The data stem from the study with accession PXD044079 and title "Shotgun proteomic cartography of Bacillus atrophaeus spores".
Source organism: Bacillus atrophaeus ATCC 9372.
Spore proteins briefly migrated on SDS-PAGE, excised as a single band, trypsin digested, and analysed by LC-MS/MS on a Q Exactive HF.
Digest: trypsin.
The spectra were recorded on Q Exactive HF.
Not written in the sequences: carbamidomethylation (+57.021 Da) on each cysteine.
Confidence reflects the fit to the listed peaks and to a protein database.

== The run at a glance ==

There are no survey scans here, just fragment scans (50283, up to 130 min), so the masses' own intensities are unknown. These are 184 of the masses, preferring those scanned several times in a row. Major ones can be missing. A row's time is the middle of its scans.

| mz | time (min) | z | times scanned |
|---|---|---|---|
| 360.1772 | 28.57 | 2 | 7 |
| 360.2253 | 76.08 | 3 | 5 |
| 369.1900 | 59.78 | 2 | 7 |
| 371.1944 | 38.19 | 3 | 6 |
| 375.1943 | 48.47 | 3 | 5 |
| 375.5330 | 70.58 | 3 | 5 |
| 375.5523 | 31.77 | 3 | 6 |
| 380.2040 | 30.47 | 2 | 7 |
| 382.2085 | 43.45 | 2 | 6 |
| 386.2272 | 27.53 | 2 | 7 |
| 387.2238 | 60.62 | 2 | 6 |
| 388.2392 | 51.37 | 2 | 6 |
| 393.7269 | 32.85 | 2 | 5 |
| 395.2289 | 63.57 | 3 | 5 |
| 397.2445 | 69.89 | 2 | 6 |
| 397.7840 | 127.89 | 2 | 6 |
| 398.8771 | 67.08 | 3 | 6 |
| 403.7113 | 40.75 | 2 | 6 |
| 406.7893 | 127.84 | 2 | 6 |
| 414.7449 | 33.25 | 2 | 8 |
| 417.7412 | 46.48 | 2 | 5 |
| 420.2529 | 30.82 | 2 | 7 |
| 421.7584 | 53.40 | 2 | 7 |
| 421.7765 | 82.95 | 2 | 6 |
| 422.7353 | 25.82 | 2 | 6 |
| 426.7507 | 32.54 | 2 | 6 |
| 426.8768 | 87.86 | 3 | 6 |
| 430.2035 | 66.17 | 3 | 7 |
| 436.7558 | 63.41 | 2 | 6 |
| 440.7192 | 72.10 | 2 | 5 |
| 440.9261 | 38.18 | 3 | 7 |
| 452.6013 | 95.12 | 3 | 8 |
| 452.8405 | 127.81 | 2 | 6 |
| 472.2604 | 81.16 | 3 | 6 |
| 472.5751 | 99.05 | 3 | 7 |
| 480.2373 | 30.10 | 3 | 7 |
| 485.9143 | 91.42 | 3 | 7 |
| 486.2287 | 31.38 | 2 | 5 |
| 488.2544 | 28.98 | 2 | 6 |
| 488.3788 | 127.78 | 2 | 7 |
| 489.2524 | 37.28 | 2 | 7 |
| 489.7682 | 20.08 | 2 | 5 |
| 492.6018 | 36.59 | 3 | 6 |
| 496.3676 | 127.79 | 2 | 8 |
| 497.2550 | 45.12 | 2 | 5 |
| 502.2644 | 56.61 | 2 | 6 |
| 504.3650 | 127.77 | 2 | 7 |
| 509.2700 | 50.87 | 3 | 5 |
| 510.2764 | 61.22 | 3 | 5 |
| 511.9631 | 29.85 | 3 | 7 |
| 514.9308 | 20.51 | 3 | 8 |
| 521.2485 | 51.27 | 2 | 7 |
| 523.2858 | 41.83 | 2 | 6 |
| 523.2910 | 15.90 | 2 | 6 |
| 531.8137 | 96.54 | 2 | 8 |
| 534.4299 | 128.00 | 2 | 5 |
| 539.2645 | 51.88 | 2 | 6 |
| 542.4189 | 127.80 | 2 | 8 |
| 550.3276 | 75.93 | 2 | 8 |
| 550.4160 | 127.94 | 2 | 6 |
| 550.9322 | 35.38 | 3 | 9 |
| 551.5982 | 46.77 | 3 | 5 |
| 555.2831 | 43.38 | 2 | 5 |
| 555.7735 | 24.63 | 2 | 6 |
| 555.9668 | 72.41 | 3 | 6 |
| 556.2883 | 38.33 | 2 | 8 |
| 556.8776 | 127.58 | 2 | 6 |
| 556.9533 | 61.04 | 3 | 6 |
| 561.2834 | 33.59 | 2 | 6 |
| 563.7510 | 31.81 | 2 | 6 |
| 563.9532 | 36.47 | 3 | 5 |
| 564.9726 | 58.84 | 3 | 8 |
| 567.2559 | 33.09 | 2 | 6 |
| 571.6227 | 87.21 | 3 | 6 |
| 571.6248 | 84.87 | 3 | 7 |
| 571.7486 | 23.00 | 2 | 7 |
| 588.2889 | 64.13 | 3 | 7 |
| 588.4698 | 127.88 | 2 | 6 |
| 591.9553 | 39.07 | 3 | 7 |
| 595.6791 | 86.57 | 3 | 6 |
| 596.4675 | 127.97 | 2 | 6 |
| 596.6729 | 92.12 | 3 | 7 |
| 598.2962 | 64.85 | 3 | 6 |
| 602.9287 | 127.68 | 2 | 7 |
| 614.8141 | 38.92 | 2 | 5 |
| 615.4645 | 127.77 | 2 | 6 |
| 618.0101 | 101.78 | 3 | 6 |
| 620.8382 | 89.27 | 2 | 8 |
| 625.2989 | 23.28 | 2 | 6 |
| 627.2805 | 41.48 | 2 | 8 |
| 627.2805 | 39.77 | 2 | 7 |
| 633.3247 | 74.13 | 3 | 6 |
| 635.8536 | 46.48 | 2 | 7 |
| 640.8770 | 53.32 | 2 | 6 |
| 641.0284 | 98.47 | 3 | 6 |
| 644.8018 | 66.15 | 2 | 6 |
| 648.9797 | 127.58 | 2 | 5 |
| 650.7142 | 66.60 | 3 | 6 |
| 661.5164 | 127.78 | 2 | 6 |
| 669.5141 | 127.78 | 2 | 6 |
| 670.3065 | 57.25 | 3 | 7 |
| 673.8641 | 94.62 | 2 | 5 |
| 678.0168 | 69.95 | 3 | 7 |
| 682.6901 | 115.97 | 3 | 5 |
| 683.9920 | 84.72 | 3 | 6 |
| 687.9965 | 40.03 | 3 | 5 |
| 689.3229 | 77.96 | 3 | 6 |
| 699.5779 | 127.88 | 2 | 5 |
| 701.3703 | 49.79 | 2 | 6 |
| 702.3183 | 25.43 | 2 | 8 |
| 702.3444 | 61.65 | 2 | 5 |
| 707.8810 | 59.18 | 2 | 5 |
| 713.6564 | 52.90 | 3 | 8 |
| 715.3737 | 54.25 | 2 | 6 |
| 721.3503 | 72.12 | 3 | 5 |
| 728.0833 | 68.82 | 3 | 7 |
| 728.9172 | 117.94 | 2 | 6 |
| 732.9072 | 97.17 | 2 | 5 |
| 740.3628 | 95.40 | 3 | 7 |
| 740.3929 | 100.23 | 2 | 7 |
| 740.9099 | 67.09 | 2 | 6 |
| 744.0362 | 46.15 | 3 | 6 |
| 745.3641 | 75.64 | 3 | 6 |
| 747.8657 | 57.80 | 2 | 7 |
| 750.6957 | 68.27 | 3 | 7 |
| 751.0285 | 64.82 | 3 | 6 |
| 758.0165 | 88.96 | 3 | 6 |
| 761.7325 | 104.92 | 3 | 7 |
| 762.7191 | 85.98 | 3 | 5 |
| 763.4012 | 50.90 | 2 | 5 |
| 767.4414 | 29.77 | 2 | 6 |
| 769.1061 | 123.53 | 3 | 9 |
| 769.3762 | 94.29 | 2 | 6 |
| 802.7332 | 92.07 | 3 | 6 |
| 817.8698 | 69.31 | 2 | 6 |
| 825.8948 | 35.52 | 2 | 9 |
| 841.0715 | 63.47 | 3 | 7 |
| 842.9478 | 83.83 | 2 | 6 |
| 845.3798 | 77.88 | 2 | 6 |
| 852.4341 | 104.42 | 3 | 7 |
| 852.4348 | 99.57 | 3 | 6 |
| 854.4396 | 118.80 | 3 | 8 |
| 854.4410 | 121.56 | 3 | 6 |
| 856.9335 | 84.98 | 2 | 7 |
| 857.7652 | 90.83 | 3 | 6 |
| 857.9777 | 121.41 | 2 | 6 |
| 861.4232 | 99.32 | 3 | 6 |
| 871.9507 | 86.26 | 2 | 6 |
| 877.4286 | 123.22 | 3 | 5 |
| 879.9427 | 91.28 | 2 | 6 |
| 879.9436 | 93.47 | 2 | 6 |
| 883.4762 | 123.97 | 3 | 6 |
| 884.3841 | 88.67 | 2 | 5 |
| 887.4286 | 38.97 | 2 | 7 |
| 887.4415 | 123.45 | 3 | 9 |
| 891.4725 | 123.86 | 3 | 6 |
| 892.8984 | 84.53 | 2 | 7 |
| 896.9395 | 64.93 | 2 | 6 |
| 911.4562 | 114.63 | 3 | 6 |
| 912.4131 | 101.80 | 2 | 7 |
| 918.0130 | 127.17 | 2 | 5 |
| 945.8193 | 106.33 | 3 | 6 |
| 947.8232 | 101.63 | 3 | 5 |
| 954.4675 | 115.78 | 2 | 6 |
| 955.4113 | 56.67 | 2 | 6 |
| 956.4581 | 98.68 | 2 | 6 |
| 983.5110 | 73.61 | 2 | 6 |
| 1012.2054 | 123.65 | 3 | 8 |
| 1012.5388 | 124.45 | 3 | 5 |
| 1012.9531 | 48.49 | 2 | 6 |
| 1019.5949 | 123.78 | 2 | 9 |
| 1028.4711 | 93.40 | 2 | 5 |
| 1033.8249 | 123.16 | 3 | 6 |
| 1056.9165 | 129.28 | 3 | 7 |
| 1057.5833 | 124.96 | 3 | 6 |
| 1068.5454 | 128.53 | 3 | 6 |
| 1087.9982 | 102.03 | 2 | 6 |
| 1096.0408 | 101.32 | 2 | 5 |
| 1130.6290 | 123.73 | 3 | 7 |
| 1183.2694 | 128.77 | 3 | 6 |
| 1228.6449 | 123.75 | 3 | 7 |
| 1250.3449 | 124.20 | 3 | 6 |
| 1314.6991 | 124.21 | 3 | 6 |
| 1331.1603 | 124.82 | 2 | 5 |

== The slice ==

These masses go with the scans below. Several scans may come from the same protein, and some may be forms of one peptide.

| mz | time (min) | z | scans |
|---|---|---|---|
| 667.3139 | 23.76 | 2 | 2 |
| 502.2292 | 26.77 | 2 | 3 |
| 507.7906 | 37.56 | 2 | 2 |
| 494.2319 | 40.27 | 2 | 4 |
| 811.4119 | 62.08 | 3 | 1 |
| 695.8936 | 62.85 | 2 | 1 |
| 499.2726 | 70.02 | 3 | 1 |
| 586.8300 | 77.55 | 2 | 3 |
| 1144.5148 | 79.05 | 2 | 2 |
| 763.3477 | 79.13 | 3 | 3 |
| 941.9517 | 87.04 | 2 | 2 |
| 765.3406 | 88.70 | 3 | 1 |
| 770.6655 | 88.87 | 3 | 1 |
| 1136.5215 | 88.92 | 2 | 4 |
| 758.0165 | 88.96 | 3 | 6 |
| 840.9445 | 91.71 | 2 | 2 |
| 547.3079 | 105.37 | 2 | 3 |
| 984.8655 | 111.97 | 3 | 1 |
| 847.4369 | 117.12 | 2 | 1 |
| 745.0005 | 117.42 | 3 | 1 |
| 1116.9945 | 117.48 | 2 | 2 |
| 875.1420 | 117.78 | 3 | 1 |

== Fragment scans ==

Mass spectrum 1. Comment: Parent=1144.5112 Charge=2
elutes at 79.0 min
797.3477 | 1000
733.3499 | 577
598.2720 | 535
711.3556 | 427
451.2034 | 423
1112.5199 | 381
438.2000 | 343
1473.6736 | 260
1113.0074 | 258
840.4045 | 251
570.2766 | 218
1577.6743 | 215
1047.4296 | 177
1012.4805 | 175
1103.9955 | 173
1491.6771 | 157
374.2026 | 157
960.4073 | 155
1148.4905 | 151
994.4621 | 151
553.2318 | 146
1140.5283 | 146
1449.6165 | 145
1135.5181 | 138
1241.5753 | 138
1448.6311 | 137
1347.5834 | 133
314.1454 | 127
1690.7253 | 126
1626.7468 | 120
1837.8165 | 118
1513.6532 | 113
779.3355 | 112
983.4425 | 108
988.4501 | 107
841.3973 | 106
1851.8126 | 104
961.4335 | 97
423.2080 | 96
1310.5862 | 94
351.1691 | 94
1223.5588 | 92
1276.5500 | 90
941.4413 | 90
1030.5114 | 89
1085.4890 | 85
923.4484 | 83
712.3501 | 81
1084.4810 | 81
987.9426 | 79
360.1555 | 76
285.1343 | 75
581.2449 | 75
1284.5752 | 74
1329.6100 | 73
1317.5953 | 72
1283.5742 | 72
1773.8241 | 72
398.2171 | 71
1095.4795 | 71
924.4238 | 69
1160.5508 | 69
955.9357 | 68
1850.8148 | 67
Possible peptides:
1. NAQHFIETAQTSYPFDSM[Oxidation]GK | 0.90
Fragment annotation: 351.1691 = y_3; 438.2000 = y_4; 553.2318 = y_5; 797.3477 = y_7; 960.4073 = y_8; 1047.4296 = y_9; 1148.4905 = y_10; 1276.5500 = y_11; 1347.5834 = y_12; 1448.6311 = y_13; 1577.6743 = y_14; 1837.8165 = y_16; 987.9426 = y_17++; 314.1454 = b_3; 451.2034 = b_4; 598.2720 = b_5; 711.3556 = b_6; 840.4045 = b_7; 941.4413 = b_8; 1012.4805 = b_9; 1140.5283 = b_10; 1241.5753 = b_11; 1491.6771 = b_13; 1850.8148 = b_16; 374.2026 = y_4-CH4SO; 733.3499 = y_7-CH4SO; 779.3355 = y_7-H2O; 983.4425 = y_9-CH4SO; 1773.8241 = y_16-CH4SO; 581.2449 = b_5-NH3; 924.4238 = b_8-NH3; 994.4621 = b_9-H2O; 1223.5588 = b_11-H2O; 1473.6736 = b_13-H2O; 423.2080 = a_4; 570.2766 = a_5; 1112.5199 = prec-CH4SO++; 1135.5181 = prec-H2O++; 285.1343 = internal HF; 360.1555 = internal PFD; 398.2171 = internal HFI; 988.4501 = y_17++ isotope; 1851.8126 = b_16 isotope

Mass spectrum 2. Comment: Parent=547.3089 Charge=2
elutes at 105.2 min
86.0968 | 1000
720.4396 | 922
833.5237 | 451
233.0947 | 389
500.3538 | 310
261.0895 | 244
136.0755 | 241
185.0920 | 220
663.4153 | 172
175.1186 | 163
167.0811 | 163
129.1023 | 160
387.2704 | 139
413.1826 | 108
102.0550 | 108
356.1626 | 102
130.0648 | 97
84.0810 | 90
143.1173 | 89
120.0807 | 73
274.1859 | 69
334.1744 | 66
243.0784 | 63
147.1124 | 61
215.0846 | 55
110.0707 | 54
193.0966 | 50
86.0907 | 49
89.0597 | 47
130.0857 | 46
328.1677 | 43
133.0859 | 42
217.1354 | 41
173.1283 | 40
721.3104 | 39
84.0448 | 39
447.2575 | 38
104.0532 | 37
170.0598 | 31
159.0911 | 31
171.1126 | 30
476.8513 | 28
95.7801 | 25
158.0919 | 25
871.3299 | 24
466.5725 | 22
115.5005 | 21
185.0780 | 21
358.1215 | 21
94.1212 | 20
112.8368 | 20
Possible peptides:
1. EMIGYLLVR | 0.99
Fragment annotation: 175.1186 = y_1; 274.1859 = y_2; 387.2704 = y_3; 500.3538 = y_4; 663.4153 = y_5; 720.4396 = y_6; 833.5237 = y_7; 261.0895 = b_2; 158.0919 = y_1-NH3; 243.0784 = b_2-H2O; 356.1626 = b_3-H2O; 413.1826 = b_4-H2O; 102.0550 = a_1; 233.0947 = a_2; 143.1173 = internal IG-CO; 171.1126 = internal IG; 334.1744 = internal IGY; 447.2575 = internal IGYL; 84.0448 = immonium E-H2O; 86.0968 = immonium L/I; 104.0532 = immonium M; 136.0755 = immonium Y

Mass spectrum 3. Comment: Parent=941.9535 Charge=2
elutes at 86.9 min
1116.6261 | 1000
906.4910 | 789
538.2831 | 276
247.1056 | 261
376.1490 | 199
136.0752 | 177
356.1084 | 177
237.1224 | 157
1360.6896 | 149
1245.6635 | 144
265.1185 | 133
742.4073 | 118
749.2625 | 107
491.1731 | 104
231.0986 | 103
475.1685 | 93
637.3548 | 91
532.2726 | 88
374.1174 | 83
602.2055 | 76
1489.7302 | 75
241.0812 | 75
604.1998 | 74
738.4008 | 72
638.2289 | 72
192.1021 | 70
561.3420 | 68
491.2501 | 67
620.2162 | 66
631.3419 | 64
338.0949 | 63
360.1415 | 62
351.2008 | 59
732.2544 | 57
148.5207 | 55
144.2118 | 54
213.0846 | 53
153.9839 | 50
Possible peptides:
1. YTEEDEPLPATVYVEK | 0.99
Fragment annotation: 538.2831 = y_4; 637.3548 = y_5; 738.4008 = y_6; 906.4910 = y_8; 1116.6261 = y_10; 1245.6635 = y_11; 1360.6896 = y_12; 1489.7302 = y_13; 265.1185 = b_2; 638.2289 = b_5; 247.1056 = b_2-H2O; 376.1490 = b_3-H2O; 620.2162 = b_5-H2O; 749.2625 = b_6-H2O; 237.1224 = a_2; 213.0846 = internal TE-H2O; 231.0986 = internal TE; 356.1084 = internal EED-H2O; 360.1415 = internal TEE; 374.1174 = internal EED; 475.1685 = internal TEED; 491.2501 = internal VYVE; 532.2726 = internal PATVY; 631.3419 = internal PATVYV; 136.0752 = immonium Y

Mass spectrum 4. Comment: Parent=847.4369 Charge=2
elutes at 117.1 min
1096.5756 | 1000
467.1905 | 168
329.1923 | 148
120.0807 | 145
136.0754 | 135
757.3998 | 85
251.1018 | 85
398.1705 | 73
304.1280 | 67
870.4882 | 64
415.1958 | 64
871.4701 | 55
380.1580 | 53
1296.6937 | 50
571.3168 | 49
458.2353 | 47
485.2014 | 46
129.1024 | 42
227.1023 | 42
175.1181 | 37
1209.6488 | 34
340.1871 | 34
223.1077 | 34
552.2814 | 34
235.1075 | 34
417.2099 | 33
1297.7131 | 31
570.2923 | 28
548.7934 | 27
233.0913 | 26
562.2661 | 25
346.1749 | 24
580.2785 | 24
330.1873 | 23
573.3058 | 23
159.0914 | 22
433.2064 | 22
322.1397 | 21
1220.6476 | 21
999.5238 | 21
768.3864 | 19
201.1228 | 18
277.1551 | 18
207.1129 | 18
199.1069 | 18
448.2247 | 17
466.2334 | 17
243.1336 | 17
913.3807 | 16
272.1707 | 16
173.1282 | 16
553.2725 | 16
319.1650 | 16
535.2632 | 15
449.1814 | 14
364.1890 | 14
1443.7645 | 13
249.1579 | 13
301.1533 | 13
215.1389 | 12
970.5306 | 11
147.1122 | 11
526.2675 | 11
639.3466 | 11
Possible peptides:
1. YSFSIPEIWIEPGR | 0.99
Fragment annotation: 175.1181 = y_1; 329.1923 = y_3; 458.2353 = y_4; 571.3168 = y_5; 757.3998 = y_6; 870.4882 = y_7; 999.5238 = y_8; 1096.5756 = y_9; 548.7934 = y_9++; 1209.6488 = y_10; 1296.6937 = y_11; 1443.7645 = y_12; 251.1018 = b_2; 398.1705 = b_3; 485.2014 = b_4; 233.0913 = b_2-H2O; 380.1580 = b_3-H2O; 467.1905 = b_4-H2O; 580.2785 = b_5-H2O; 223.1077 = a_2; 173.1282 = internal SI-CO; 199.1069 = internal PE-CO; 201.1228 = internal SI; 207.1129 = internal SF-CO; 215.1389 = internal EI-CO; 227.1023 = internal PE; 235.1075 = internal SF; 243.1336 = internal EI; 304.1280 = internal SFS-H2O; 322.1397 = internal SFS; 340.1871 = internal IPE; 526.2675 = internal PEIW; 639.3466 = internal PEIWI; 768.3864 = internal PEIWIE; 120.0807 = immonium F; 136.0754 = immonium Y; 159.0914 = immonium W

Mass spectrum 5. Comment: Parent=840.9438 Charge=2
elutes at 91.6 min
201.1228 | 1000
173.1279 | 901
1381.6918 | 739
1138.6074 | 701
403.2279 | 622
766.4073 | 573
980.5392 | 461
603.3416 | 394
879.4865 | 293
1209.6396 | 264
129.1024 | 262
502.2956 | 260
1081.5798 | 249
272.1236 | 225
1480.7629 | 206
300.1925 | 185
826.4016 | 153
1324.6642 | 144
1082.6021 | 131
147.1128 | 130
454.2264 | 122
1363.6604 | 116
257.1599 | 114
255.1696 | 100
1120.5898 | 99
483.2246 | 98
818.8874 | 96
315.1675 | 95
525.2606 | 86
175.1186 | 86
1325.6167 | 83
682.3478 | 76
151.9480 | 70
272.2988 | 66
Possible peptides:
1. SLVGDAGTTLYTVGAQK | 0.99
Fragment annotation: 147.1128 = y_1; 403.2279 = y_4; 502.2956 = y_5; 603.3416 = y_6; 766.4073 = y_7; 879.4865 = y_8; 980.5392 = y_9; 1081.5798 = y_10; 1138.6074 = y_11; 1209.6396 = y_12; 1324.6642 = y_13; 1381.6918 = y_14; 1480.7629 = y_15; 201.1228 = b_2; 300.1925 = b_3; 129.1024 = y_1-H2O; 257.1599 = y_2-H2O; 1120.5898 = y_11-H2O; 1363.6604 = y_14-H2O; 682.3478 = y_14-H2O++; 454.2264 = b_5-H2O; 525.2606 = b_6-H2O; 173.1279 = a_2; 272.1236 = internal VGD

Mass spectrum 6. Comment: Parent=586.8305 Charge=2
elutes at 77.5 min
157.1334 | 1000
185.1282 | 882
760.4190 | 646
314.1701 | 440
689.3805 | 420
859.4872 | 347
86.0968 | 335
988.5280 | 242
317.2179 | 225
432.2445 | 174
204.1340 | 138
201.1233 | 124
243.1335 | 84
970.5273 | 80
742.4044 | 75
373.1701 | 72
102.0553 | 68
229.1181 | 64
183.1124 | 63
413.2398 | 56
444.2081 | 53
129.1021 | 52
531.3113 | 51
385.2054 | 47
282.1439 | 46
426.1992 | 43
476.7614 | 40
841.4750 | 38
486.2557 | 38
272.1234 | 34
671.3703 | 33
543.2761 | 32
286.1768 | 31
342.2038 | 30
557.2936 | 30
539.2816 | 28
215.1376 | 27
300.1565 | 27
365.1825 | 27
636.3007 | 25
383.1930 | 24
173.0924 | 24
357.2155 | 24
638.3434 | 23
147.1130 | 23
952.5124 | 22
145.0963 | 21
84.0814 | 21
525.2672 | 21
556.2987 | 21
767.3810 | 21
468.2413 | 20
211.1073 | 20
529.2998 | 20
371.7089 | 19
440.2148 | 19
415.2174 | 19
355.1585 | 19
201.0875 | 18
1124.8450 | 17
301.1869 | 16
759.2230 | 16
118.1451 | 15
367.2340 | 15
Possible peptides:
1. ALEVATGVDLGK | 0.99
Fragment annotation: 147.1130 = y_1; 204.1340 = y_2; 317.2179 = y_3; 432.2445 = y_4; 531.3113 = y_5; 689.3805 = y_7; 760.4190 = y_8; 859.4872 = y_9; 988.5280 = y_10; 185.1282 = b_2; 314.1701 = b_3; 413.2398 = b_4; 129.1021 = y_1-H2O; 415.2174 = y_4-NH3; 671.3703 = y_7-H2O; 742.4044 = y_8-H2O; 371.7089 = y_8-H2O++; 841.4750 = y_9-H2O; 970.5273 = y_10-H2O; 486.2557 = y_10-NH3++; 157.1334 = a_2; 286.1768 = a_3; 145.0963 = internal AT-CO; 173.0924 = internal AT; 201.1233 = internal EV-CO; 211.1073 = internal EV-H2O; 215.1376 = internal LE-CO; 229.1181 = internal EV; 243.1335 = internal LE; 272.1234 = internal GVD; 282.1439 = internal EVA-H2O; 300.1565 = internal EVA; 342.2038 = internal LEV; 373.1701 = internal TGVD; 385.2054 = internal GVDL; 84.0814 = immonium K-NH3; 86.0968 = immonium L/I; 102.0553 = immonium E

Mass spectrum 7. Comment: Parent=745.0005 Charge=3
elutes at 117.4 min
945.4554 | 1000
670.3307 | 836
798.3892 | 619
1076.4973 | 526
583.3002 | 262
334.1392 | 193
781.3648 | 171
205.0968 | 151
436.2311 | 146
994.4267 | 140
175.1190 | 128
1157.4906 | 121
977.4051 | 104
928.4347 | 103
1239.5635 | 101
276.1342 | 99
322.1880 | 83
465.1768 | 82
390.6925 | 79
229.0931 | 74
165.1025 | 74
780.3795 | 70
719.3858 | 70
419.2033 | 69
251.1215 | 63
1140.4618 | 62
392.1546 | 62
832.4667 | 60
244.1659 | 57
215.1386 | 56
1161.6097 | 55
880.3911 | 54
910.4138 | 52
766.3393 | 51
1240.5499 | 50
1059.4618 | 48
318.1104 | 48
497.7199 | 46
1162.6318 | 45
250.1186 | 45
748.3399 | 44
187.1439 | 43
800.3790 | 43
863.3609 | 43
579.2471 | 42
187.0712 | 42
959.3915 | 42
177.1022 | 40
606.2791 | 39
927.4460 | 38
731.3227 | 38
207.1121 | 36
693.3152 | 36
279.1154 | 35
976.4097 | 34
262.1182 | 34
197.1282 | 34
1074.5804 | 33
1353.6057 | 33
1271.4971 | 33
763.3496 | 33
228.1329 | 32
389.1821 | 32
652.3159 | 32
Possible peptides:
1. FGEMSTLNNYMFQSFNFR | 0.99
Fragment annotation: 175.1190 = y_1; 322.1880 = y_2; 436.2311 = y_3; 583.3002 = y_4; 670.3307 = y_5; 798.3892 = y_6; 945.4554 = y_7; 1076.4973 = y_8; 1239.5635 = y_9; 1353.6057 = y_10; 205.0968 = b_2; 334.1392 = b_3; 465.1768 = b_4; 766.3393 = b_7; 880.3911 = b_8; 994.4267 = b_9; 1157.4906 = b_10; 419.2033 = y_3-NH3; 652.3159 = y_5-H2O; 780.3795 = y_6-H2O; 781.3648 = y_6-NH3; 390.6925 = y_6-H2O++; 927.4460 = y_7-H2O; 928.4347 = y_7-NH3; 1059.4618 = y_8-NH3; 748.3399 = b_7-H2O; 863.3609 = b_8-NH3; 976.4097 = b_9-H2O; 977.4051 = b_9-NH3; 1140.4618 = b_10-NH3; 1271.4971 = b_11-NH3; 177.1022 = a_2; 187.0712 = internal GE; 187.1439 = internal TL-CO; 197.1282 = internal TL-H2O; 215.1386 = internal TL; 228.1329 = internal LN; 229.0931 = internal NN; 251.1215 = internal MF-CO; 262.1182 = internal FN; 276.1342 = internal FQ; 279.1154 = internal MF; 318.1104 = internal GEM; 392.1546 = internal NNY

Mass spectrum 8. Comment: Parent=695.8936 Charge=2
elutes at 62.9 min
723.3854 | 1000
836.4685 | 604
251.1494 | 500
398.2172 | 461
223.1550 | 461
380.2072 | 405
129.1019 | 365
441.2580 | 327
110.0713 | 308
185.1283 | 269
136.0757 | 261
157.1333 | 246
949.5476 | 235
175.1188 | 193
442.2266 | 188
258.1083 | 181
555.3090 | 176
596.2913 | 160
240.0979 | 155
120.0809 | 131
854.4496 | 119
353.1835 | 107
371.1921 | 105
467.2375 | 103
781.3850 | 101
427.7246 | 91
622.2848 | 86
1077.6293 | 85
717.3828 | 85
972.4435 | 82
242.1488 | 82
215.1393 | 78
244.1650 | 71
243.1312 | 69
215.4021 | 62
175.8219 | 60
Possible peptides:
1. AIEQILPSNHIR | 0.99
Fragment annotation: 175.1188 = y_1; 723.3854 = y_6; 836.4685 = y_7; 949.5476 = y_8; 1077.6293 = y_9; 185.1283 = b_2; 442.2266 = b_4; 555.3090 = b_5; 157.1333 = a_2; 215.1393 = internal IE-CO; 223.1550 = internal HI-CO; 240.0979 = internal EQ-H2O; 242.1488 = internal QI; 243.1312 = internal IE; 251.1494 = internal HI; 258.1083 = internal EQ; 371.1921 = internal IEQ; 110.0713 = immonium H

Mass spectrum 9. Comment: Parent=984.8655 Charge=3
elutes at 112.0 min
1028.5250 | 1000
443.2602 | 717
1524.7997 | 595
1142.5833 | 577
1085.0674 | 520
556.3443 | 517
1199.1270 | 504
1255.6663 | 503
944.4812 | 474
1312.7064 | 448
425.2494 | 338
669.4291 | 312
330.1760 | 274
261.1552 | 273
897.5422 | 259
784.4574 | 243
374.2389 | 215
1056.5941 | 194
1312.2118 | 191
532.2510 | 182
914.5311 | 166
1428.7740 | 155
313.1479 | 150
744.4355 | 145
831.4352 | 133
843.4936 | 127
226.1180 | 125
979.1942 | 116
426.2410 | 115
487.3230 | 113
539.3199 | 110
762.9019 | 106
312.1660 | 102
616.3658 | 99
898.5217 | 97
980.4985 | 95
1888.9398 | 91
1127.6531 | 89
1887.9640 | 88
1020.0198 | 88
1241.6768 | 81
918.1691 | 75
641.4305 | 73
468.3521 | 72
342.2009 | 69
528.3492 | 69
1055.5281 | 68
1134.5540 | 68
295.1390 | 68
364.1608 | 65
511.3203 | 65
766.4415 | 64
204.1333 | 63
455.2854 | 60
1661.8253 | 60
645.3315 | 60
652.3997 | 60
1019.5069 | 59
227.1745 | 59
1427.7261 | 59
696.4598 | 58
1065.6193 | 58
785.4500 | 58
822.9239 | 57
Possible peptides:
1. SNKLLIDLPAPEHPDANAAAAVQELLGGK | 0.99
Fragment annotation: 204.1333 = y_2; 261.1552 = y_3; 374.2389 = y_4; 487.3230 = y_5; 616.3658 = y_6; 744.4355 = y_7; 843.4936 = y_8; 914.5311 = y_9; 1056.5941 = y_11; 1127.6531 = y_12; 1241.6768 = y_13; 1312.7064 = y_14; 1427.7261 = y_15; 1524.7997 = y_16; 762.9019 = y_16++; 831.4352 = y_17++; 1887.9640 = y_19; 944.4812 = y_19++; 1028.5250 = y_21++; 1085.0674 = y_22++; 1142.5833 = y_23++; 1199.1270 = y_24++; 1255.6663 = y_25++; 1312.2118 = y_26++; 330.1760 = b_3; 443.2602 = b_4; 556.3443 = b_5; 669.4291 = b_6; 784.4574 = b_7; 897.5422 = b_8; 1065.6193 = b_10; 1428.7740 = b_13; 1020.0198 = b_20++; 822.9239 = y_17-NH3++; 1019.5069 = y_21-H2O++; 312.1660 = b_3-H2O; 313.1479 = b_3-NH3; 425.2494 = b_4-H2O; 426.2410 = b_4-NH3; 539.3199 = b_5-NH3; 652.3997 = b_6-NH3; 766.4415 = b_7-H2O; 528.3492 = a_5; 641.4305 = a_6; 979.1942 = prec-NH3+++; 227.1745 = internal LL; 342.2009 = internal LID; 364.1608 = internal PEH; 455.2854 = internal LLID; 468.3521 = internal KLLI; 532.2510 = internal PAPEH

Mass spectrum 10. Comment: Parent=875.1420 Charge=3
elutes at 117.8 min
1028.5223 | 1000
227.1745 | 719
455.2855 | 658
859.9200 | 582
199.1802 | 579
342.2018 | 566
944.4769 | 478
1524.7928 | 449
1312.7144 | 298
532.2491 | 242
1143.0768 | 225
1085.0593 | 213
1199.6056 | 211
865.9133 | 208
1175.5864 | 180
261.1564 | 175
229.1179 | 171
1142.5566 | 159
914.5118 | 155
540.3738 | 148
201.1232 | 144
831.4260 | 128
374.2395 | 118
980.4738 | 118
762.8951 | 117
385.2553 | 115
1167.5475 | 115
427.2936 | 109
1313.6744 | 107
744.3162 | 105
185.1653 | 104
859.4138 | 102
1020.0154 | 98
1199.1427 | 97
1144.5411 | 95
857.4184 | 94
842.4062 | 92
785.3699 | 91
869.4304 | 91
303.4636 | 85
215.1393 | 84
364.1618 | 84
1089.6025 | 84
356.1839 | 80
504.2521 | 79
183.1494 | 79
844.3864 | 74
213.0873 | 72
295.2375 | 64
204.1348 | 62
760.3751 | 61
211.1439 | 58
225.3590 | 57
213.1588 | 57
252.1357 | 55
Against scan 9, this peptide measures about 329.17 Da lighter. Recurring here: scan 9's y_14, y_16, y_16++, y_17++, y_19++, y_21++, y_22++ and y_24++. Shifted by that mass: that scan's b_5 to 227.1745 (b_2 here), b_7 to 455.2855 (b_4 here).
Possible peptides:
1. LLIDLPAPEHPDANAAAAVQELLGGK | 0.90
Fragment annotation: 204.1348 = y_2; 261.1564 = y_3; 374.2395 = y_4; 1312.7144 = y_14; 1524.7928 = y_16; 762.8951 = y_16++; 831.4260 = y_17++; 944.4769 = y_19++; 1028.5223 = y_21++; 1085.0593 = y_22++; 1199.1427 = y_24++; 227.1745 = b_2; 455.2855 = b_4; 1020.0154 = y_21-NH3++; 199.1802 = a_2; 183.1494 = internal LP-CO; 201.1232 = internal ID-CO; 211.1439 = internal LP; 213.0873 = internal PD; 229.1179 = internal ID; 342.2018 = internal LID; 364.1618 = internal PEH; 532.2491 = internal PAPEH

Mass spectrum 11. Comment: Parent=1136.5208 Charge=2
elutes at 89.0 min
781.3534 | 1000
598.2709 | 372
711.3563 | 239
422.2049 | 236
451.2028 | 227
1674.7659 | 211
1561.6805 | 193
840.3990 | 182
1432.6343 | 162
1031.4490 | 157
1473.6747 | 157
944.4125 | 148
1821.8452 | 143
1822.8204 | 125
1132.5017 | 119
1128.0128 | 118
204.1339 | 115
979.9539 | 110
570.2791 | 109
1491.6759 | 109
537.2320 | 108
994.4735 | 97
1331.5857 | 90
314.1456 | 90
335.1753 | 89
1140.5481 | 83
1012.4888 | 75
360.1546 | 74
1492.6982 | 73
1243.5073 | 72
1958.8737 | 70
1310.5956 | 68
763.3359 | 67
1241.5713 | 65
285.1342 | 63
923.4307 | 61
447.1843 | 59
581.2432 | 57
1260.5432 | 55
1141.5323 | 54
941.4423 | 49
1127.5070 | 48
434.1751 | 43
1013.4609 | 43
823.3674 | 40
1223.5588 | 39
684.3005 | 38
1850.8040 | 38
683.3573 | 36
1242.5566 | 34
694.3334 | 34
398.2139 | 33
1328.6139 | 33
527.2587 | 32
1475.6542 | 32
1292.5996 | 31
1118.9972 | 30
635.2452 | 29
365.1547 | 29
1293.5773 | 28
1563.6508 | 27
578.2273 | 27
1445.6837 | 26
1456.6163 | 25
Against scan 1, the neutral mass is about 15.98 Da lighter. Recurring here: that scan's b_6, b_7, b_8, b_9, b_10, b_11, b_13 and b_16. Moved by the same mass: that scan's y_7 to 781.3534, y_8 to 944.4125, y_9 to 1031.4490, y_10 to 1132.5017, y_11 to 1260.5432.
Possible peptides:
1. NAQHFIETAQTSYPFDSMGK | 0.99
Fragment annotation: 204.1339 = y_2; 335.1753 = y_3; 422.2049 = y_4; 537.2320 = y_5; 684.3005 = y_6; 781.3534 = y_7; 944.4125 = y_8; 1031.4490 = y_9; 1132.5017 = y_10; 1260.5432 = y_11; 1331.5857 = y_12; 1432.6343 = y_13; 1561.6805 = y_14; 1674.7659 = y_15; 1821.8452 = y_16; 1958.8737 = y_17; 979.9539 = y_17++; 314.1456 = b_3; 451.2028 = b_4; 598.2709 = b_5; 711.3563 = b_6; 840.3990 = b_7; 941.4423 = b_8; 1012.4888 = b_9; 1140.5481 = b_10; 1241.5713 = b_11; 1328.6139 = b_12; 1491.6759 = b_13; 1850.8040 = b_16; 763.3359 = y_7-H2O; 1242.5566 = y_11-H2O; 1243.5073 = y_11-NH3; 434.1751 = b_4-NH3; 581.2432 = b_5-NH3; 694.3334 = b_6-NH3; 823.3674 = b_7-NH3; 923.4307 = b_8-H2O; 994.4735 = b_9-H2O; 1223.5588 = b_11-H2O; 1310.5956 = b_12-H2O; 1473.6747 = b_13-H2O; 570.2791 = a_5; 683.3573 = a_6; 1127.5070 = prec-H2O++; 1128.0128 = prec-NH3++; 285.1342 = internal HF; 360.1546 = internal PFD; 447.1843 = internal PFDS; 527.2587 = internal HFIE; 578.2273 = internal PFDSM; 635.2452 = internal PFDSMG

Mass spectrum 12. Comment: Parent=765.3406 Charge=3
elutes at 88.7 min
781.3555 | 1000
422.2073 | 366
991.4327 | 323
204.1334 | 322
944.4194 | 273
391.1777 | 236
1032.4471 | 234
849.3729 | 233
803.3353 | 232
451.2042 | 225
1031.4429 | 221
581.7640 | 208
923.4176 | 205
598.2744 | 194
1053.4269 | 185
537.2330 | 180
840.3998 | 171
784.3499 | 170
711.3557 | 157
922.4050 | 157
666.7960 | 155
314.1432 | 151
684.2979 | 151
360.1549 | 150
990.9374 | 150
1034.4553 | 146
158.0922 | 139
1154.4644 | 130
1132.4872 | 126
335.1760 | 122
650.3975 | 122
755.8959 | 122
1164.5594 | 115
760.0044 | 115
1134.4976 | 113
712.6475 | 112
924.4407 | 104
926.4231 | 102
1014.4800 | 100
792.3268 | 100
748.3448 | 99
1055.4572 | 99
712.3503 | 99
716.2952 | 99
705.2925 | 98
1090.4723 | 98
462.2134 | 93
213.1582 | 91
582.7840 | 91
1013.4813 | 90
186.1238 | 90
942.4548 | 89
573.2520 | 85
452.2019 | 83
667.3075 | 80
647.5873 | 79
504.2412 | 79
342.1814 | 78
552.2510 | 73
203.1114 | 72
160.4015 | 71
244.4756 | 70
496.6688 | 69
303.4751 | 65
Against scan 11, this peptide measures about 21.97 Da heavier. Recurring here: that scan's y_3, y_4, y_5, y_6, y_7, y_8, y_9 and y_10. Shifted by that mass, divided by the ion's charge: scan 11's b_9 to 1034.4553, y_17++ to 990.9374.
Possible peptides:
1. NAQHFIETAQTSYPFDSMGK with a sodium ion in place of a proton (+21.982 Da) (unlocalised) | 0.90
Fragment annotation: 204.1334 = y_2; 335.1760 = y_3; 422.2073 = y_4; 537.2330 = y_5; 684.2979 = y_6; 781.3555 = y_7; 391.1777 = y_7++; 944.4194 = y_8; 1031.4429 = y_9; 1132.4872 = y_10; 792.3268 = y_14++; 922.4050 = y_16++; 990.9374 = y_17++; 1090.4723 = y_19++; 314.1432 = b_3; 451.2042 = b_4; 598.2744 = b_5; 711.3557 = b_6; 1034.4553 = b_9; 581.7640 = b_10++; 186.1238 = y_2-H2O; 926.4231 = y_8-H2O; 573.2520 = b_10-NH3++; 666.7960 = b_12-H2O++; 748.3448 = b_13-H2O++; 158.0922 = a_2; 360.1549 = internal PFD; 991.4327 = y_17++ isotope; 1032.4471 = y_9 isotope

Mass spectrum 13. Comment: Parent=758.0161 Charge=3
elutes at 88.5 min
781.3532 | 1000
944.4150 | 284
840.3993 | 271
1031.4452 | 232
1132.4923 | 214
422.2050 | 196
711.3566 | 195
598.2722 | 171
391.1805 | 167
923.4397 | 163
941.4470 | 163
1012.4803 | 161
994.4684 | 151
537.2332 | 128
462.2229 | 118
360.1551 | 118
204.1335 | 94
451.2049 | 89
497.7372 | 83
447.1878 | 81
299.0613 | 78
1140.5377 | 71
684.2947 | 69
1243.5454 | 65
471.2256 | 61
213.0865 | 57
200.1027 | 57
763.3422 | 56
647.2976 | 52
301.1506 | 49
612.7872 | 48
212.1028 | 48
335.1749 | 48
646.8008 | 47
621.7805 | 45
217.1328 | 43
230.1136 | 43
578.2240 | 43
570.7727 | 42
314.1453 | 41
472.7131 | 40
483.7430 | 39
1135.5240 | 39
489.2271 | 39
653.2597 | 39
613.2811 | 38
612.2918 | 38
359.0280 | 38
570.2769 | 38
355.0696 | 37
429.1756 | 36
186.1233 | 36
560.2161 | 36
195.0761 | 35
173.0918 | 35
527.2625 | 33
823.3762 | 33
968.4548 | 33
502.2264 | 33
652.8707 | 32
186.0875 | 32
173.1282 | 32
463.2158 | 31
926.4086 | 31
Same neutral mass as scan 11, in a different charge state. Shared peaks include that scan's y_3, y_4, y_5, y_6, y_7, y_8, y_9 and y_10.
Possible peptides:
1. NAQHFIETAQTSYPFDSMGK | 0.99
Fragment annotation: 204.1335 = y_2; 335.1749 = y_3; 422.2050 = y_4; 537.2332 = y_5; 684.2947 = y_6; 781.3532 = y_7; 391.1805 = y_7++; 944.4150 = y_8; 472.7131 = y_8++; 1031.4452 = y_9; 1132.4923 = y_10; 186.0875 = b_2; 314.1453 = b_3; 451.2049 = b_4; 598.2722 = b_5; 711.3566 = b_6; 840.3993 = b_7; 941.4470 = b_8; 471.2256 = b_8++; 1012.4803 = b_9; 1140.5377 = b_10; 570.7727 = b_10++; 186.1233 = y_2-H2O; 763.3422 = y_7-H2O; 926.4086 = y_8-H2O; 621.7805 = y_11-H2O++; 823.3762 = b_7-NH3; 923.4397 = b_8-H2O; 462.2229 = b_8-H2O++; 994.4684 = b_9-H2O; 497.7372 = b_9-H2O++; 612.2918 = b_11-H2O++; 612.7872 = b_11-NH3++; 570.2769 = a_5; 173.0918 = internal TA; 200.1027 = internal AQ; 212.1028 = internal QT-H2O; 230.1136 = internal QT; 301.1506 = internal TAQ; 360.1551 = internal PFD; 447.1878 = internal PFDS; 527.2625 = internal HFIE; 578.2240 = internal PFDSM

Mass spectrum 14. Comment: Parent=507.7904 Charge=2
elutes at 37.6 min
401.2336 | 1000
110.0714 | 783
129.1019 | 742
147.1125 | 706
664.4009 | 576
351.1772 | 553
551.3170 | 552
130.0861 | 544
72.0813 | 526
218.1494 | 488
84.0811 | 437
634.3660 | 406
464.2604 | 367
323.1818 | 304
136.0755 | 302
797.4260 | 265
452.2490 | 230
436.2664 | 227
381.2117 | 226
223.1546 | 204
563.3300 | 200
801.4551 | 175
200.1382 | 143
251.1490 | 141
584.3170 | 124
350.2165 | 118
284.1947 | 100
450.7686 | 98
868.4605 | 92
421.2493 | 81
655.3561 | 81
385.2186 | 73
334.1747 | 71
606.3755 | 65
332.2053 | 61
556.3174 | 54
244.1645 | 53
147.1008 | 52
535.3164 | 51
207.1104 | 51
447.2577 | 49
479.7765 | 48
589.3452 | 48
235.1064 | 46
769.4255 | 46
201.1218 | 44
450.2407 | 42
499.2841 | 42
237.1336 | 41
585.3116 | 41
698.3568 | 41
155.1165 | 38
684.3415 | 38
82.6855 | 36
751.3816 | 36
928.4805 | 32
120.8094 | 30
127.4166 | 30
Possible peptides:
1. GGVHIVAYAK | 0.99
Fragment annotation: 147.1125 = y_1; 218.1494 = y_2; 381.2117 = y_3; 452.2490 = y_4; 551.3170 = y_5; 664.4009 = y_6; 801.4551 = y_7; 401.2336 = y_7++; 450.7686 = y_8++; 351.1772 = b_4; 464.2604 = b_5; 563.3300 = b_6; 634.3660 = b_7; 797.4260 = b_8; 868.4605 = b_9; 129.1019 = y_1-H2O; 130.0861 = y_1-NH3; 200.1382 = y_2-H2O; 201.1218 = y_2-NH3; 323.1818 = a_4; 436.2664 = a_5; 207.1104 = internal AY-CO; 223.1546 = internal HI-CO; 235.1064 = internal AY; 237.1336 = internal VH; 251.1490 = internal HI; 284.1947 = internal IVA; 334.1747 = internal VAY; 350.2165 = internal VHI; 447.2577 = internal IVAY; 72.0813 = immonium V; 84.0811 = immonium K-NH3; 110.0714 = immonium H; 136.0755 = immonium Y

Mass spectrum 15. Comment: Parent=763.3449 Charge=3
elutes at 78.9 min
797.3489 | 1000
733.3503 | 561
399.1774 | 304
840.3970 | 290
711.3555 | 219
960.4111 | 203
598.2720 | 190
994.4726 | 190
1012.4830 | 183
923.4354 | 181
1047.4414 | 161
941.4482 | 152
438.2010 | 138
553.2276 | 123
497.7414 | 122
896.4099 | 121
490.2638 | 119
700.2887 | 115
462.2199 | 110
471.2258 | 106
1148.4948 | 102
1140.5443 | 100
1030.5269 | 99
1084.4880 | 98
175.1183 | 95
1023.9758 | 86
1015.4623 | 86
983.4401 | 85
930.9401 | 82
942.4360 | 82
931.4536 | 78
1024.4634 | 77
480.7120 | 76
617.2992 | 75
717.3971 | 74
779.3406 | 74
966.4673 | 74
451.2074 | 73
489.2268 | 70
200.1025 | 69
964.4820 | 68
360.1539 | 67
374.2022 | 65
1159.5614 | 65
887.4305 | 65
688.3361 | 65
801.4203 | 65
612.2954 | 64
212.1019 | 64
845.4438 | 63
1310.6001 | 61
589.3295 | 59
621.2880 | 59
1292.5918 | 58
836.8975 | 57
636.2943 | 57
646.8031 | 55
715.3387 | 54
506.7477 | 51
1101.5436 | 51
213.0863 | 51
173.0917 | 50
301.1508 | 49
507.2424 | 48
The same neutral mass as scan 1, at another charge and at about the same time. Shared peaks include that scan's b_9, b_10, y_4, y_5, y_7, y_8, y_9 and y_10.
Possible peptides:
1. NAQHFIETAQTSYPFDSM[Oxidation]GK | 0.99
Fragment annotation: 438.2010 = y_4; 553.2276 = y_5; 700.2887 = y_6; 797.3489 = y_7; 399.1774 = y_7++; 960.4111 = y_8; 480.7120 = y_8++; 1047.4414 = y_9; 1148.4948 = y_10; 451.2074 = b_4; 598.2720 = b_5; 711.3555 = b_6; 840.3970 = b_7; 941.4482 = b_8; 471.2258 = b_8++; 1012.4830 = b_9; 506.7477 = b_9++; 1140.5443 = b_10; 374.2022 = y_4-CH4SO; 489.2268 = y_5-CH4SO; 636.2943 = y_6-CH4SO; 733.3503 = y_7-CH4SO; 779.3406 = y_7-H2O; 896.4099 = y_8-CH4SO; 983.4401 = y_9-CH4SO; 1084.4880 = y_10-CH4SO; 923.4354 = b_8-H2O; 462.2199 = b_8-H2O++; 994.4726 = b_9-H2O; 497.7414 = b_9-H2O++; 612.2954 = b_11-H2O++; 1310.6001 = b_12-H2O; 173.0917 = internal TA; 200.1025 = internal AQ; 301.1508 = internal TAQ; 360.1539 = internal PFD
Probable second peptide in the scan: MKEPTLDEAIEGQQQVTVDR (3+, m/z 763.05): 175.1183 = y_1; 490.2638 = y_4; 589.3295 = y_5; 845.4438 = y_7; 1030.5269 = y_9; 1159.5614 = y_10

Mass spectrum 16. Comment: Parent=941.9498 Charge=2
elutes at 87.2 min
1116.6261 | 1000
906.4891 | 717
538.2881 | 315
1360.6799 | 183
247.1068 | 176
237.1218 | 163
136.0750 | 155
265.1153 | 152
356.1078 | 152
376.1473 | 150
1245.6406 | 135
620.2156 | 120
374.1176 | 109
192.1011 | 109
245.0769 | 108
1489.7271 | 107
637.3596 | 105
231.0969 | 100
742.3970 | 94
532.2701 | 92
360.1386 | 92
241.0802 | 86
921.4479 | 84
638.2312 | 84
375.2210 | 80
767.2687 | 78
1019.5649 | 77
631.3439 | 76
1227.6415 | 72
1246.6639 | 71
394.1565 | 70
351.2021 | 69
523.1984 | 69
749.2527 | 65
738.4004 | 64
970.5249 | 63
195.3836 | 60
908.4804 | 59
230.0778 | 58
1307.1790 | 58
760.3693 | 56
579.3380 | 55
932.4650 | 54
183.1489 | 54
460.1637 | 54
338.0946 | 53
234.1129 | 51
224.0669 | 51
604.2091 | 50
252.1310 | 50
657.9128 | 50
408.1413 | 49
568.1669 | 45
The same precursor as scan 3 and at about the same time. The peaks in common include that scan's y_4, y_5, y_6, y_8, y_10, y_11, y_12 and y_13.
Possible peptides:
1. YTEEDEPLPATVYVEK | 0.99
Fragment annotation: 375.2210 = y_3; 538.2881 = y_4; 637.3596 = y_5; 738.4004 = y_6; 906.4891 = y_8; 1019.5649 = y_9; 1116.6261 = y_10; 1245.6406 = y_11; 1360.6799 = y_12; 1489.7271 = y_13; 265.1153 = b_2; 394.1565 = b_3; 523.1984 = b_4; 638.2312 = b_5; 767.2687 = b_6; 1227.6415 = y_11-H2O; 247.1068 = b_2-H2O; 376.1473 = b_3-H2O; 620.2156 = b_5-H2O; 749.2527 = b_6-H2O; 237.1218 = a_2; 231.0969 = internal TE; 245.0769 = internal ED; 356.1078 = internal EED-H2O; 360.1386 = internal TEE; 374.1176 = internal EED; 532.2701 = internal PATVY; 631.3439 = internal PATVYV; 136.0750 = immonium Y

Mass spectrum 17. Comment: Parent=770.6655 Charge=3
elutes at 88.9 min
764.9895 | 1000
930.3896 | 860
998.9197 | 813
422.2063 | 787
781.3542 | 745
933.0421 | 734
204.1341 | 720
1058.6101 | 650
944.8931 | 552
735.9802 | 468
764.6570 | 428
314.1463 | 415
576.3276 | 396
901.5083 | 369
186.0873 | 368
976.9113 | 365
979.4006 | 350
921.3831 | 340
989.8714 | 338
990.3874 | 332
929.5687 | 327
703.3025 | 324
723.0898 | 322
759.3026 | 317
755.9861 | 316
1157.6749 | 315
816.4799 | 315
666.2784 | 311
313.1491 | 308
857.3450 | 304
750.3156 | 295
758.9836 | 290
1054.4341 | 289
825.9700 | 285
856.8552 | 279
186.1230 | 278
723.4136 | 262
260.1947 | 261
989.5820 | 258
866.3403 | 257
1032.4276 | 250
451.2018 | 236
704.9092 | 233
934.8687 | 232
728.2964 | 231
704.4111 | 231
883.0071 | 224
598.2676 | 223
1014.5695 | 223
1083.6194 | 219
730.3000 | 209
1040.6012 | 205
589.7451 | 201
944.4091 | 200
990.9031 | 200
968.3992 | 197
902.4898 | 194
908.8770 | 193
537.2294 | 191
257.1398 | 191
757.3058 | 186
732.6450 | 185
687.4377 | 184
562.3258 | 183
Against scan 11, this peptide measures about 37.95 Da heavier. Recurring here: that scan's b_3, b_4, b_5, y_2, y_4, y_5, y_7 and y_8. Shifted by that mass, divided by the ion's charge: that scan's b_8 to 979.4006, y_17++ to 998.9197.
Possible peptides:
1. NAQHFIETAQTSYPFDSMGK, carrying a calcium ion in place of two protons (+37.947 Da) at an undetermined site | 0.90
Fragment annotation: 204.1341 = y_2; 422.2063 = y_4; 537.2294 = y_5; 781.3542 = y_7; 944.4091 = y_8; 856.8552 = y_15++; 930.3896 = y_16++; 998.9197 = y_17++; 732.6450 = y_19+++; 186.0873 = b_2; 314.1463 = b_3; 451.2018 = b_4; 598.2676 = b_5; 979.4006 = b_8; 589.7451 = b_10++; 944.8931 = b_16++; 186.1230 = y_2-H2O; 666.2784 = y_6-H2O; 921.3831 = y_16-H2O++; 990.3874 = y_17-NH3++; 1054.4341 = y_18-NH3++; 1032.4276 = b_9-H2O; 764.6570 = prec-H2O+++; 764.9895 = prec-NH3+++

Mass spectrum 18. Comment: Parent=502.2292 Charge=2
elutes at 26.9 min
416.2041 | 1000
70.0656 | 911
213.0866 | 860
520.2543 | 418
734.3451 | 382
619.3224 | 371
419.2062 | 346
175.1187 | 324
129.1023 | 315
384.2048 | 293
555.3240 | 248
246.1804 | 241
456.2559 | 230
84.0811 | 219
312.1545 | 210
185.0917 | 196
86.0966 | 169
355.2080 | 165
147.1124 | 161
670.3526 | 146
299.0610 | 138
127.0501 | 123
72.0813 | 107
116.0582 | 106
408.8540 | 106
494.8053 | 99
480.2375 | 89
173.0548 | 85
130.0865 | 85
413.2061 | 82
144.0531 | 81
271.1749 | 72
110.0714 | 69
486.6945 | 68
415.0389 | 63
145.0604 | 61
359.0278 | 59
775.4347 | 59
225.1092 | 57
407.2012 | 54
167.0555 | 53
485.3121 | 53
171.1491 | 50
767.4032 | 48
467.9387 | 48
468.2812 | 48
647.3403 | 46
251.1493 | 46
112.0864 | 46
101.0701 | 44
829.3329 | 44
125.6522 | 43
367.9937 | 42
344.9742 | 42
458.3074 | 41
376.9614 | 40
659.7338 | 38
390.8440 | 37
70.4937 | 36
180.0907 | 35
Possible peptides:
1. GDPDVTPM[Oxidation]R | 0.99
Fragment annotation: 175.1187 = y_1; 419.2062 = y_3; 520.2543 = y_4; 619.3224 = y_5; 734.3451 = y_6; 416.2041 = y_7++; 173.0548 = b_2; 829.3329 = b_8; 355.2080 = y_3-CH4SO; 456.2559 = y_4-CH4SO; 555.3240 = y_5-CH4SO; 670.3526 = y_6-CH4SO; 767.4032 = y_7-CH4SO; 384.2048 = y_7-CH4SO++; 407.2012 = y_7-H2O++; 145.0604 = a_2; 185.0917 = internal DP-CO; 213.0866 = internal DP; 312.1545 = internal PDV; 70.0656 = immonium P; 72.0813 = immonium V; 112.0864 = immonium R-NH3

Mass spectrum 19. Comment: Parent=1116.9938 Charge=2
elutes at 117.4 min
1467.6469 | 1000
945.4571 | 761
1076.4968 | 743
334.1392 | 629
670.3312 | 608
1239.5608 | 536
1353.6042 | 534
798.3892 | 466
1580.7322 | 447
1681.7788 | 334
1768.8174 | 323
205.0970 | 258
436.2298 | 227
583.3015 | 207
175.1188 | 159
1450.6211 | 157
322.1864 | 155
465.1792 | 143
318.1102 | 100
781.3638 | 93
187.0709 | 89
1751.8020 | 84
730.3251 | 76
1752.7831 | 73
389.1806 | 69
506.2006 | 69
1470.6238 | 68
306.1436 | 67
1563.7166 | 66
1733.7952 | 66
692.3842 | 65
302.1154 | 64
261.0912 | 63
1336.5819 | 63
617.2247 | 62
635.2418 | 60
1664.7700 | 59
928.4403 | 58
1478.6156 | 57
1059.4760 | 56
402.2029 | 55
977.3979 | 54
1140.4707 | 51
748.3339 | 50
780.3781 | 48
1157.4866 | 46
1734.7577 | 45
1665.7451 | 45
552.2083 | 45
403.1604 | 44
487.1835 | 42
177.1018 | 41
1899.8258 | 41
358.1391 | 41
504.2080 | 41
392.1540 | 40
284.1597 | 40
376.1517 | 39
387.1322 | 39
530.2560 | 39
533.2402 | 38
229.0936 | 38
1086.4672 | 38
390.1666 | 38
The same neutral mass as scan 7, in a different charge state and at about the same time. Recurring here: that scan's y_3, y_4, y_5, y_6, y_7, y_8, y_9 and y_10.
Possible peptides:
1. FGEMSTLNNYMFQSFNFR | 0.99
Fragment annotation: 175.1188 = y_1; 322.1864 = y_2; 436.2298 = y_3; 583.3015 = y_4; 670.3312 = y_5; 798.3892 = y_6; 945.4571 = y_7; 1076.4968 = y_8; 1239.5608 = y_9; 1353.6042 = y_10; 1467.6469 = y_11; 1580.7322 = y_12; 1681.7788 = y_13; 1768.8174 = y_14; 205.0970 = b_2; 334.1392 = b_3; 465.1792 = b_4; 552.2083 = b_5; 1157.4866 = b_10; 780.3781 = y_6-H2O; 781.3638 = y_6-NH3; 1059.4760 = y_8-NH3; 1336.5819 = y_10-NH3; 1450.6211 = y_11-NH3; 1563.7166 = y_12-NH3; 748.3339 = b_7-H2O; 977.3979 = b_9-NH3; 1140.4707 = b_10-NH3; 177.1018 = a_2; 306.1436 = a_3; 187.0709 = internal GE; 229.0936 = internal NN; 261.0912 = internal EM; 318.1102 = internal GEM; 392.1540 = internal NNY

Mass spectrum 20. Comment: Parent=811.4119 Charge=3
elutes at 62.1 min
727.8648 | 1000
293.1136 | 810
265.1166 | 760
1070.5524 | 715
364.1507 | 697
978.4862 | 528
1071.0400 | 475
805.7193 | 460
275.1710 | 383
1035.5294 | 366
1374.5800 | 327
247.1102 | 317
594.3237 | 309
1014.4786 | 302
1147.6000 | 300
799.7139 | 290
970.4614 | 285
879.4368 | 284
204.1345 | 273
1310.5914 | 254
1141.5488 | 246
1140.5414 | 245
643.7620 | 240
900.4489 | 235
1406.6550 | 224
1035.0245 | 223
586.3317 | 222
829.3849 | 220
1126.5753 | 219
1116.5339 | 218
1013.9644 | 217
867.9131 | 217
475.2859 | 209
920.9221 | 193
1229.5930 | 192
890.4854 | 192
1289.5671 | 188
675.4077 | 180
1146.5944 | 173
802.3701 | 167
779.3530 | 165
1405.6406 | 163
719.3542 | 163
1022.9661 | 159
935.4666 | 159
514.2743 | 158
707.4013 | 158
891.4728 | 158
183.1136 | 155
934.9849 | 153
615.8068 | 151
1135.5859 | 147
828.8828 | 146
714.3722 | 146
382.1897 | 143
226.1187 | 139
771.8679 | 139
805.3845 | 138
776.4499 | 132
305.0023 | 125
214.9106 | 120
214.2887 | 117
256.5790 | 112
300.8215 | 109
Possible peptides:
1. YEAISANRIEEEHNTTVSIAGK | 0.90
Fragment annotation: 204.1345 = y_2; 275.1710 = y_3; 475.2859 = y_5; 675.4077 = y_7; 776.4499 = y_8; 890.4854 = y_9; 514.2743 = y_10++; 934.9849 = y_17++; 978.4862 = y_18++; 1035.0245 = y_19++; 1070.5524 = y_20++; 293.1136 = b_2; 364.1507 = b_3; 1405.6406 = b_12; 771.8679 = b_13++; 828.8828 = b_14++; 1022.9661 = b_18++; 1126.5753 = y_21-NH3++; 920.9221 = b_16-H2O++; 970.4614 = b_17-H2O++; 1013.9644 = b_18-H2O++; 1014.4786 = b_18-NH3++; 265.1166 = a_2; 805.7193 = prec-NH3+++; 829.3849 = b_14++ isotope; 1035.5294 = y_19++ isotope; 1406.6550 = b_12 isotope

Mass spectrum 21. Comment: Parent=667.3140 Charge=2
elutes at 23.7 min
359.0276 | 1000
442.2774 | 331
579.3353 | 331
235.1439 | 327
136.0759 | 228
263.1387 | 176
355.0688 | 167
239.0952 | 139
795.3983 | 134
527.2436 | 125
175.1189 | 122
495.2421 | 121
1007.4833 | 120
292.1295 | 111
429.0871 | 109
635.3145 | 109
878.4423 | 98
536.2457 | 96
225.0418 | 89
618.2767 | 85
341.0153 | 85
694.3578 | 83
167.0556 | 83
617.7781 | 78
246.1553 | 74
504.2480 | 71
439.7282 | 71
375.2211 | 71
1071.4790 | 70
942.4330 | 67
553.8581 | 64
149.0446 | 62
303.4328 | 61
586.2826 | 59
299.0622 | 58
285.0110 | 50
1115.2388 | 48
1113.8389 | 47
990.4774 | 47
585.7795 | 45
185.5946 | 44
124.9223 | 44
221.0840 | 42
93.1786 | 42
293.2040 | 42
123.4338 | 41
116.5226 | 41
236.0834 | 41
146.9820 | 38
Possible peptides:
1. VYEM[Oxidation]TDHPVAR | 0.99
Fragment annotation: 175.1189 = y_1; 246.1553 = y_2; 442.2774 = y_4; 579.3353 = y_5; 694.3578 = y_6; 795.3983 = y_7; 942.4330 = y_8; 1071.4790 = y_9; 536.2457 = y_9++; 617.7781 = y_10++; 263.1387 = b_2; 878.4423 = y_8-CH4SO; 1007.4833 = y_9-CH4SO; 504.2480 = y_9-CH4SO++; 527.2436 = y_9-H2O++; 585.7795 = y_10-CH4SO++; 235.1439 = a_2; 635.3145 = prec-CH4SO++; 136.0759 = immonium Y; 586.2826 = y_10-CH4SO++ isotope; 618.2767 = y_10++ isotope

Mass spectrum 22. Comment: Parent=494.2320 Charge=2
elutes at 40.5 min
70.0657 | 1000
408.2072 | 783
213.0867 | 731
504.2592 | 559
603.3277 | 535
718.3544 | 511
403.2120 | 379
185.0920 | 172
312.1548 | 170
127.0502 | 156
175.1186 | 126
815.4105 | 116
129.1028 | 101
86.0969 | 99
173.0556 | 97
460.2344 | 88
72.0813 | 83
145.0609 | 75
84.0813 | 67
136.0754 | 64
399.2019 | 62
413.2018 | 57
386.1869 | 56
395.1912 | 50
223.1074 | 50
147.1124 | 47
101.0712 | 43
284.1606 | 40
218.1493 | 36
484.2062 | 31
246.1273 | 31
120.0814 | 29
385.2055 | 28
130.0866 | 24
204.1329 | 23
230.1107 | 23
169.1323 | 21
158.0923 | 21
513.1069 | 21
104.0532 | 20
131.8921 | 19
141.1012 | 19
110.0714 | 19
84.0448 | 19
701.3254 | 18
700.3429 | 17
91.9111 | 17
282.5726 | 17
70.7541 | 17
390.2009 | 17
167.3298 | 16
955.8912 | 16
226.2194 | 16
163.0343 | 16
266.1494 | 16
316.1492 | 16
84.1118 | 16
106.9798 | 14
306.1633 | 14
Relative to scan 18, this peptide measures about 15.99 Da lighter. The peaks in common include that scan's b_2 and y_1. Moved by the same mass, divided by the ion's charge: that scan's y_3 to 403.2120, y_4 to 504.2592, y_5 to 603.3277, y_6 to 718.3544, y_7++ to 408.2072.
Possible peptides:
1. GDPDVTPMR | 0.99
Fragment annotation: 175.1186 = y_1; 403.2120 = y_3; 504.2592 = y_4; 603.3277 = y_5; 718.3544 = y_6; 815.4105 = y_7; 408.2072 = y_7++; 173.0556 = b_2; 484.2062 = b_5; 158.0923 = y_1-NH3; 386.1869 = y_3-NH3; 700.3429 = y_6-H2O; 701.3254 = y_6-NH3; 399.2019 = y_7-H2O++; 145.0609 = a_2; 185.0920 = internal DP-CO; 213.0867 = internal DP; 312.1548 = internal PDV; 316.1492 = internal DVT; 413.2018 = internal PDVT; 70.0657 = immonium P; 72.0813 = immonium V; 104.0532 = immonium M

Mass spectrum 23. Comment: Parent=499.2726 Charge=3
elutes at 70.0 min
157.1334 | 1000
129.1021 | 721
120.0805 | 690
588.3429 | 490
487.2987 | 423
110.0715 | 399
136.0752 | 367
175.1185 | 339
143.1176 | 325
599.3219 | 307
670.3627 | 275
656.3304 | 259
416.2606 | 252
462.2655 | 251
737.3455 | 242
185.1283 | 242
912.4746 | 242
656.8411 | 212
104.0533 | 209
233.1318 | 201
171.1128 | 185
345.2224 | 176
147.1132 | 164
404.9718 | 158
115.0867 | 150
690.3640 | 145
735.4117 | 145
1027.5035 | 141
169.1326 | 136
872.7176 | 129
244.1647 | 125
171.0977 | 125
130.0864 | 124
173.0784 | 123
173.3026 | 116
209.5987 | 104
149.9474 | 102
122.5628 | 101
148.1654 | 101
Possible peptides:
1. AKSFQQAFTAAGLR | 0.99
Fragment annotation: 175.1185 = y_1; 345.2224 = y_3; 416.2606 = y_4; 487.2987 = y_5; 588.3429 = y_6; 735.4117 = y_7; 690.3640 = b_6; 120.0805 = immonium F

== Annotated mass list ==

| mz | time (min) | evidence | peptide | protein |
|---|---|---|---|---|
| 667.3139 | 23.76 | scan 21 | VYEM[Oxidation]TDHPVAR | Manganese (Mn) catalase (A0ABM5LVJ7) |
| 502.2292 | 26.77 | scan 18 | GDPDVTPM[Oxidation]R | Manganese (Mn) catalase (A0ABM5LVJ7) |
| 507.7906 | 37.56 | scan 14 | GGVHIVAYAK | Manganese (Mn) catalase (A0ABM5LVJ7) |
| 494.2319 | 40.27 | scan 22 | GDPDVTPMR | Manganese (Mn) catalase (A0ABM5LVJ7) |
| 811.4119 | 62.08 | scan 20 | YEAISANRIEEEHNTTVSIAGK | lysA |
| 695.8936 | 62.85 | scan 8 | AIEQILPSNHIR | lysA |
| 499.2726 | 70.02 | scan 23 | AKSFQQAFTAAGLR | lysA |
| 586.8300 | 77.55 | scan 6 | ALEVATGVDLGK | Manganese (Mn) catalase (A0ABM5LVJ7) |
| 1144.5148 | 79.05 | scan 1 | NAQHFIETAQTSYPFDSM[Oxidation]GK | Manganese (Mn) catalase (A0ABM5LVJ7) |
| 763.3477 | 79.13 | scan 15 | NAQHFIETAQTSYPFDSM[Oxidation]GK | Manganese (Mn) catalase (A0ABM5LVJ7) |
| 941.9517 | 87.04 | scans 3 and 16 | YTEEDEPLPATVYVEK | lysA |
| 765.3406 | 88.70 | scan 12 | NAQHFIETAQTSYPFDSMGK and a sodium ion in place of a proton (+21.982 Da), position not fixed by the fragments | Manganese (Mn) catalase (A0ABM5LVJ7) |
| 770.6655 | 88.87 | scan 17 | NAQHFIETAQTSYPFDSMGK, carrying a calcium ion in place of two protons (+37.947 Da) at an undetermined site | Manganese (Mn) catalase (A0ABM5LVJ7) |
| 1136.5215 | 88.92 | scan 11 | NAQHFIETAQTSYPFDSMGK | Manganese (Mn) catalase (A0ABM5LVJ7) |
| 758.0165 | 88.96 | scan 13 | NAQHFIETAQTSYPFDSMGK | Manganese (Mn) catalase (A0ABM5LVJ7) |
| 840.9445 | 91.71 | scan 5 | SLVGDAGTTLYTVGAQK | lysA |
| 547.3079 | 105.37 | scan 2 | EMIGYLLVR | Manganese (Mn) catalase (A0ABM5LVJ7) |
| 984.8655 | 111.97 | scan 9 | SNKLLIDLPAPEHPDANAAAAVQELLGGK | Manganese (Mn) catalase (A0ABM5LVJ7) |
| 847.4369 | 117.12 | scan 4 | YSFSIPEIWIEPGR | lysA |
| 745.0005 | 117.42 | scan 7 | FGEMSTLNNYMFQSFNFR | Manganese (Mn) catalase (A0ABM5LVJ7) |
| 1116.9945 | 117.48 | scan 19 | FGEMSTLNNYMFQSFNFR | Manganese (Mn) catalase (A0ABM5LVJ7) |
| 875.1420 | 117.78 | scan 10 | LLIDLPAPEHPDANAAAAVQELLGGK | Manganese (Mn) catalase (A0ABM5LVJ7) |

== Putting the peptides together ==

- Scans 1, 2, 6, 7, 9, 10, 11, 12, 13, 14, 15, 17, 18, 19, 21 and 22: 9 peptides of Manganese (Mn) catalase (BATR1942_04810, A0ABM5LVJ7). These scans cover residues 5-51, 92-100, 107-126 and 160-201 of its 302 residues.
- Scans 3, 4, 5, 8, 16, 20 and 23: 6 peptides of Diaminopimelate decarboxylase (lysA, A0ABM5LYD0). These scans cover residues 45-58, 189-200, 253-268, 280-310 and 338-359 of its 439 residues.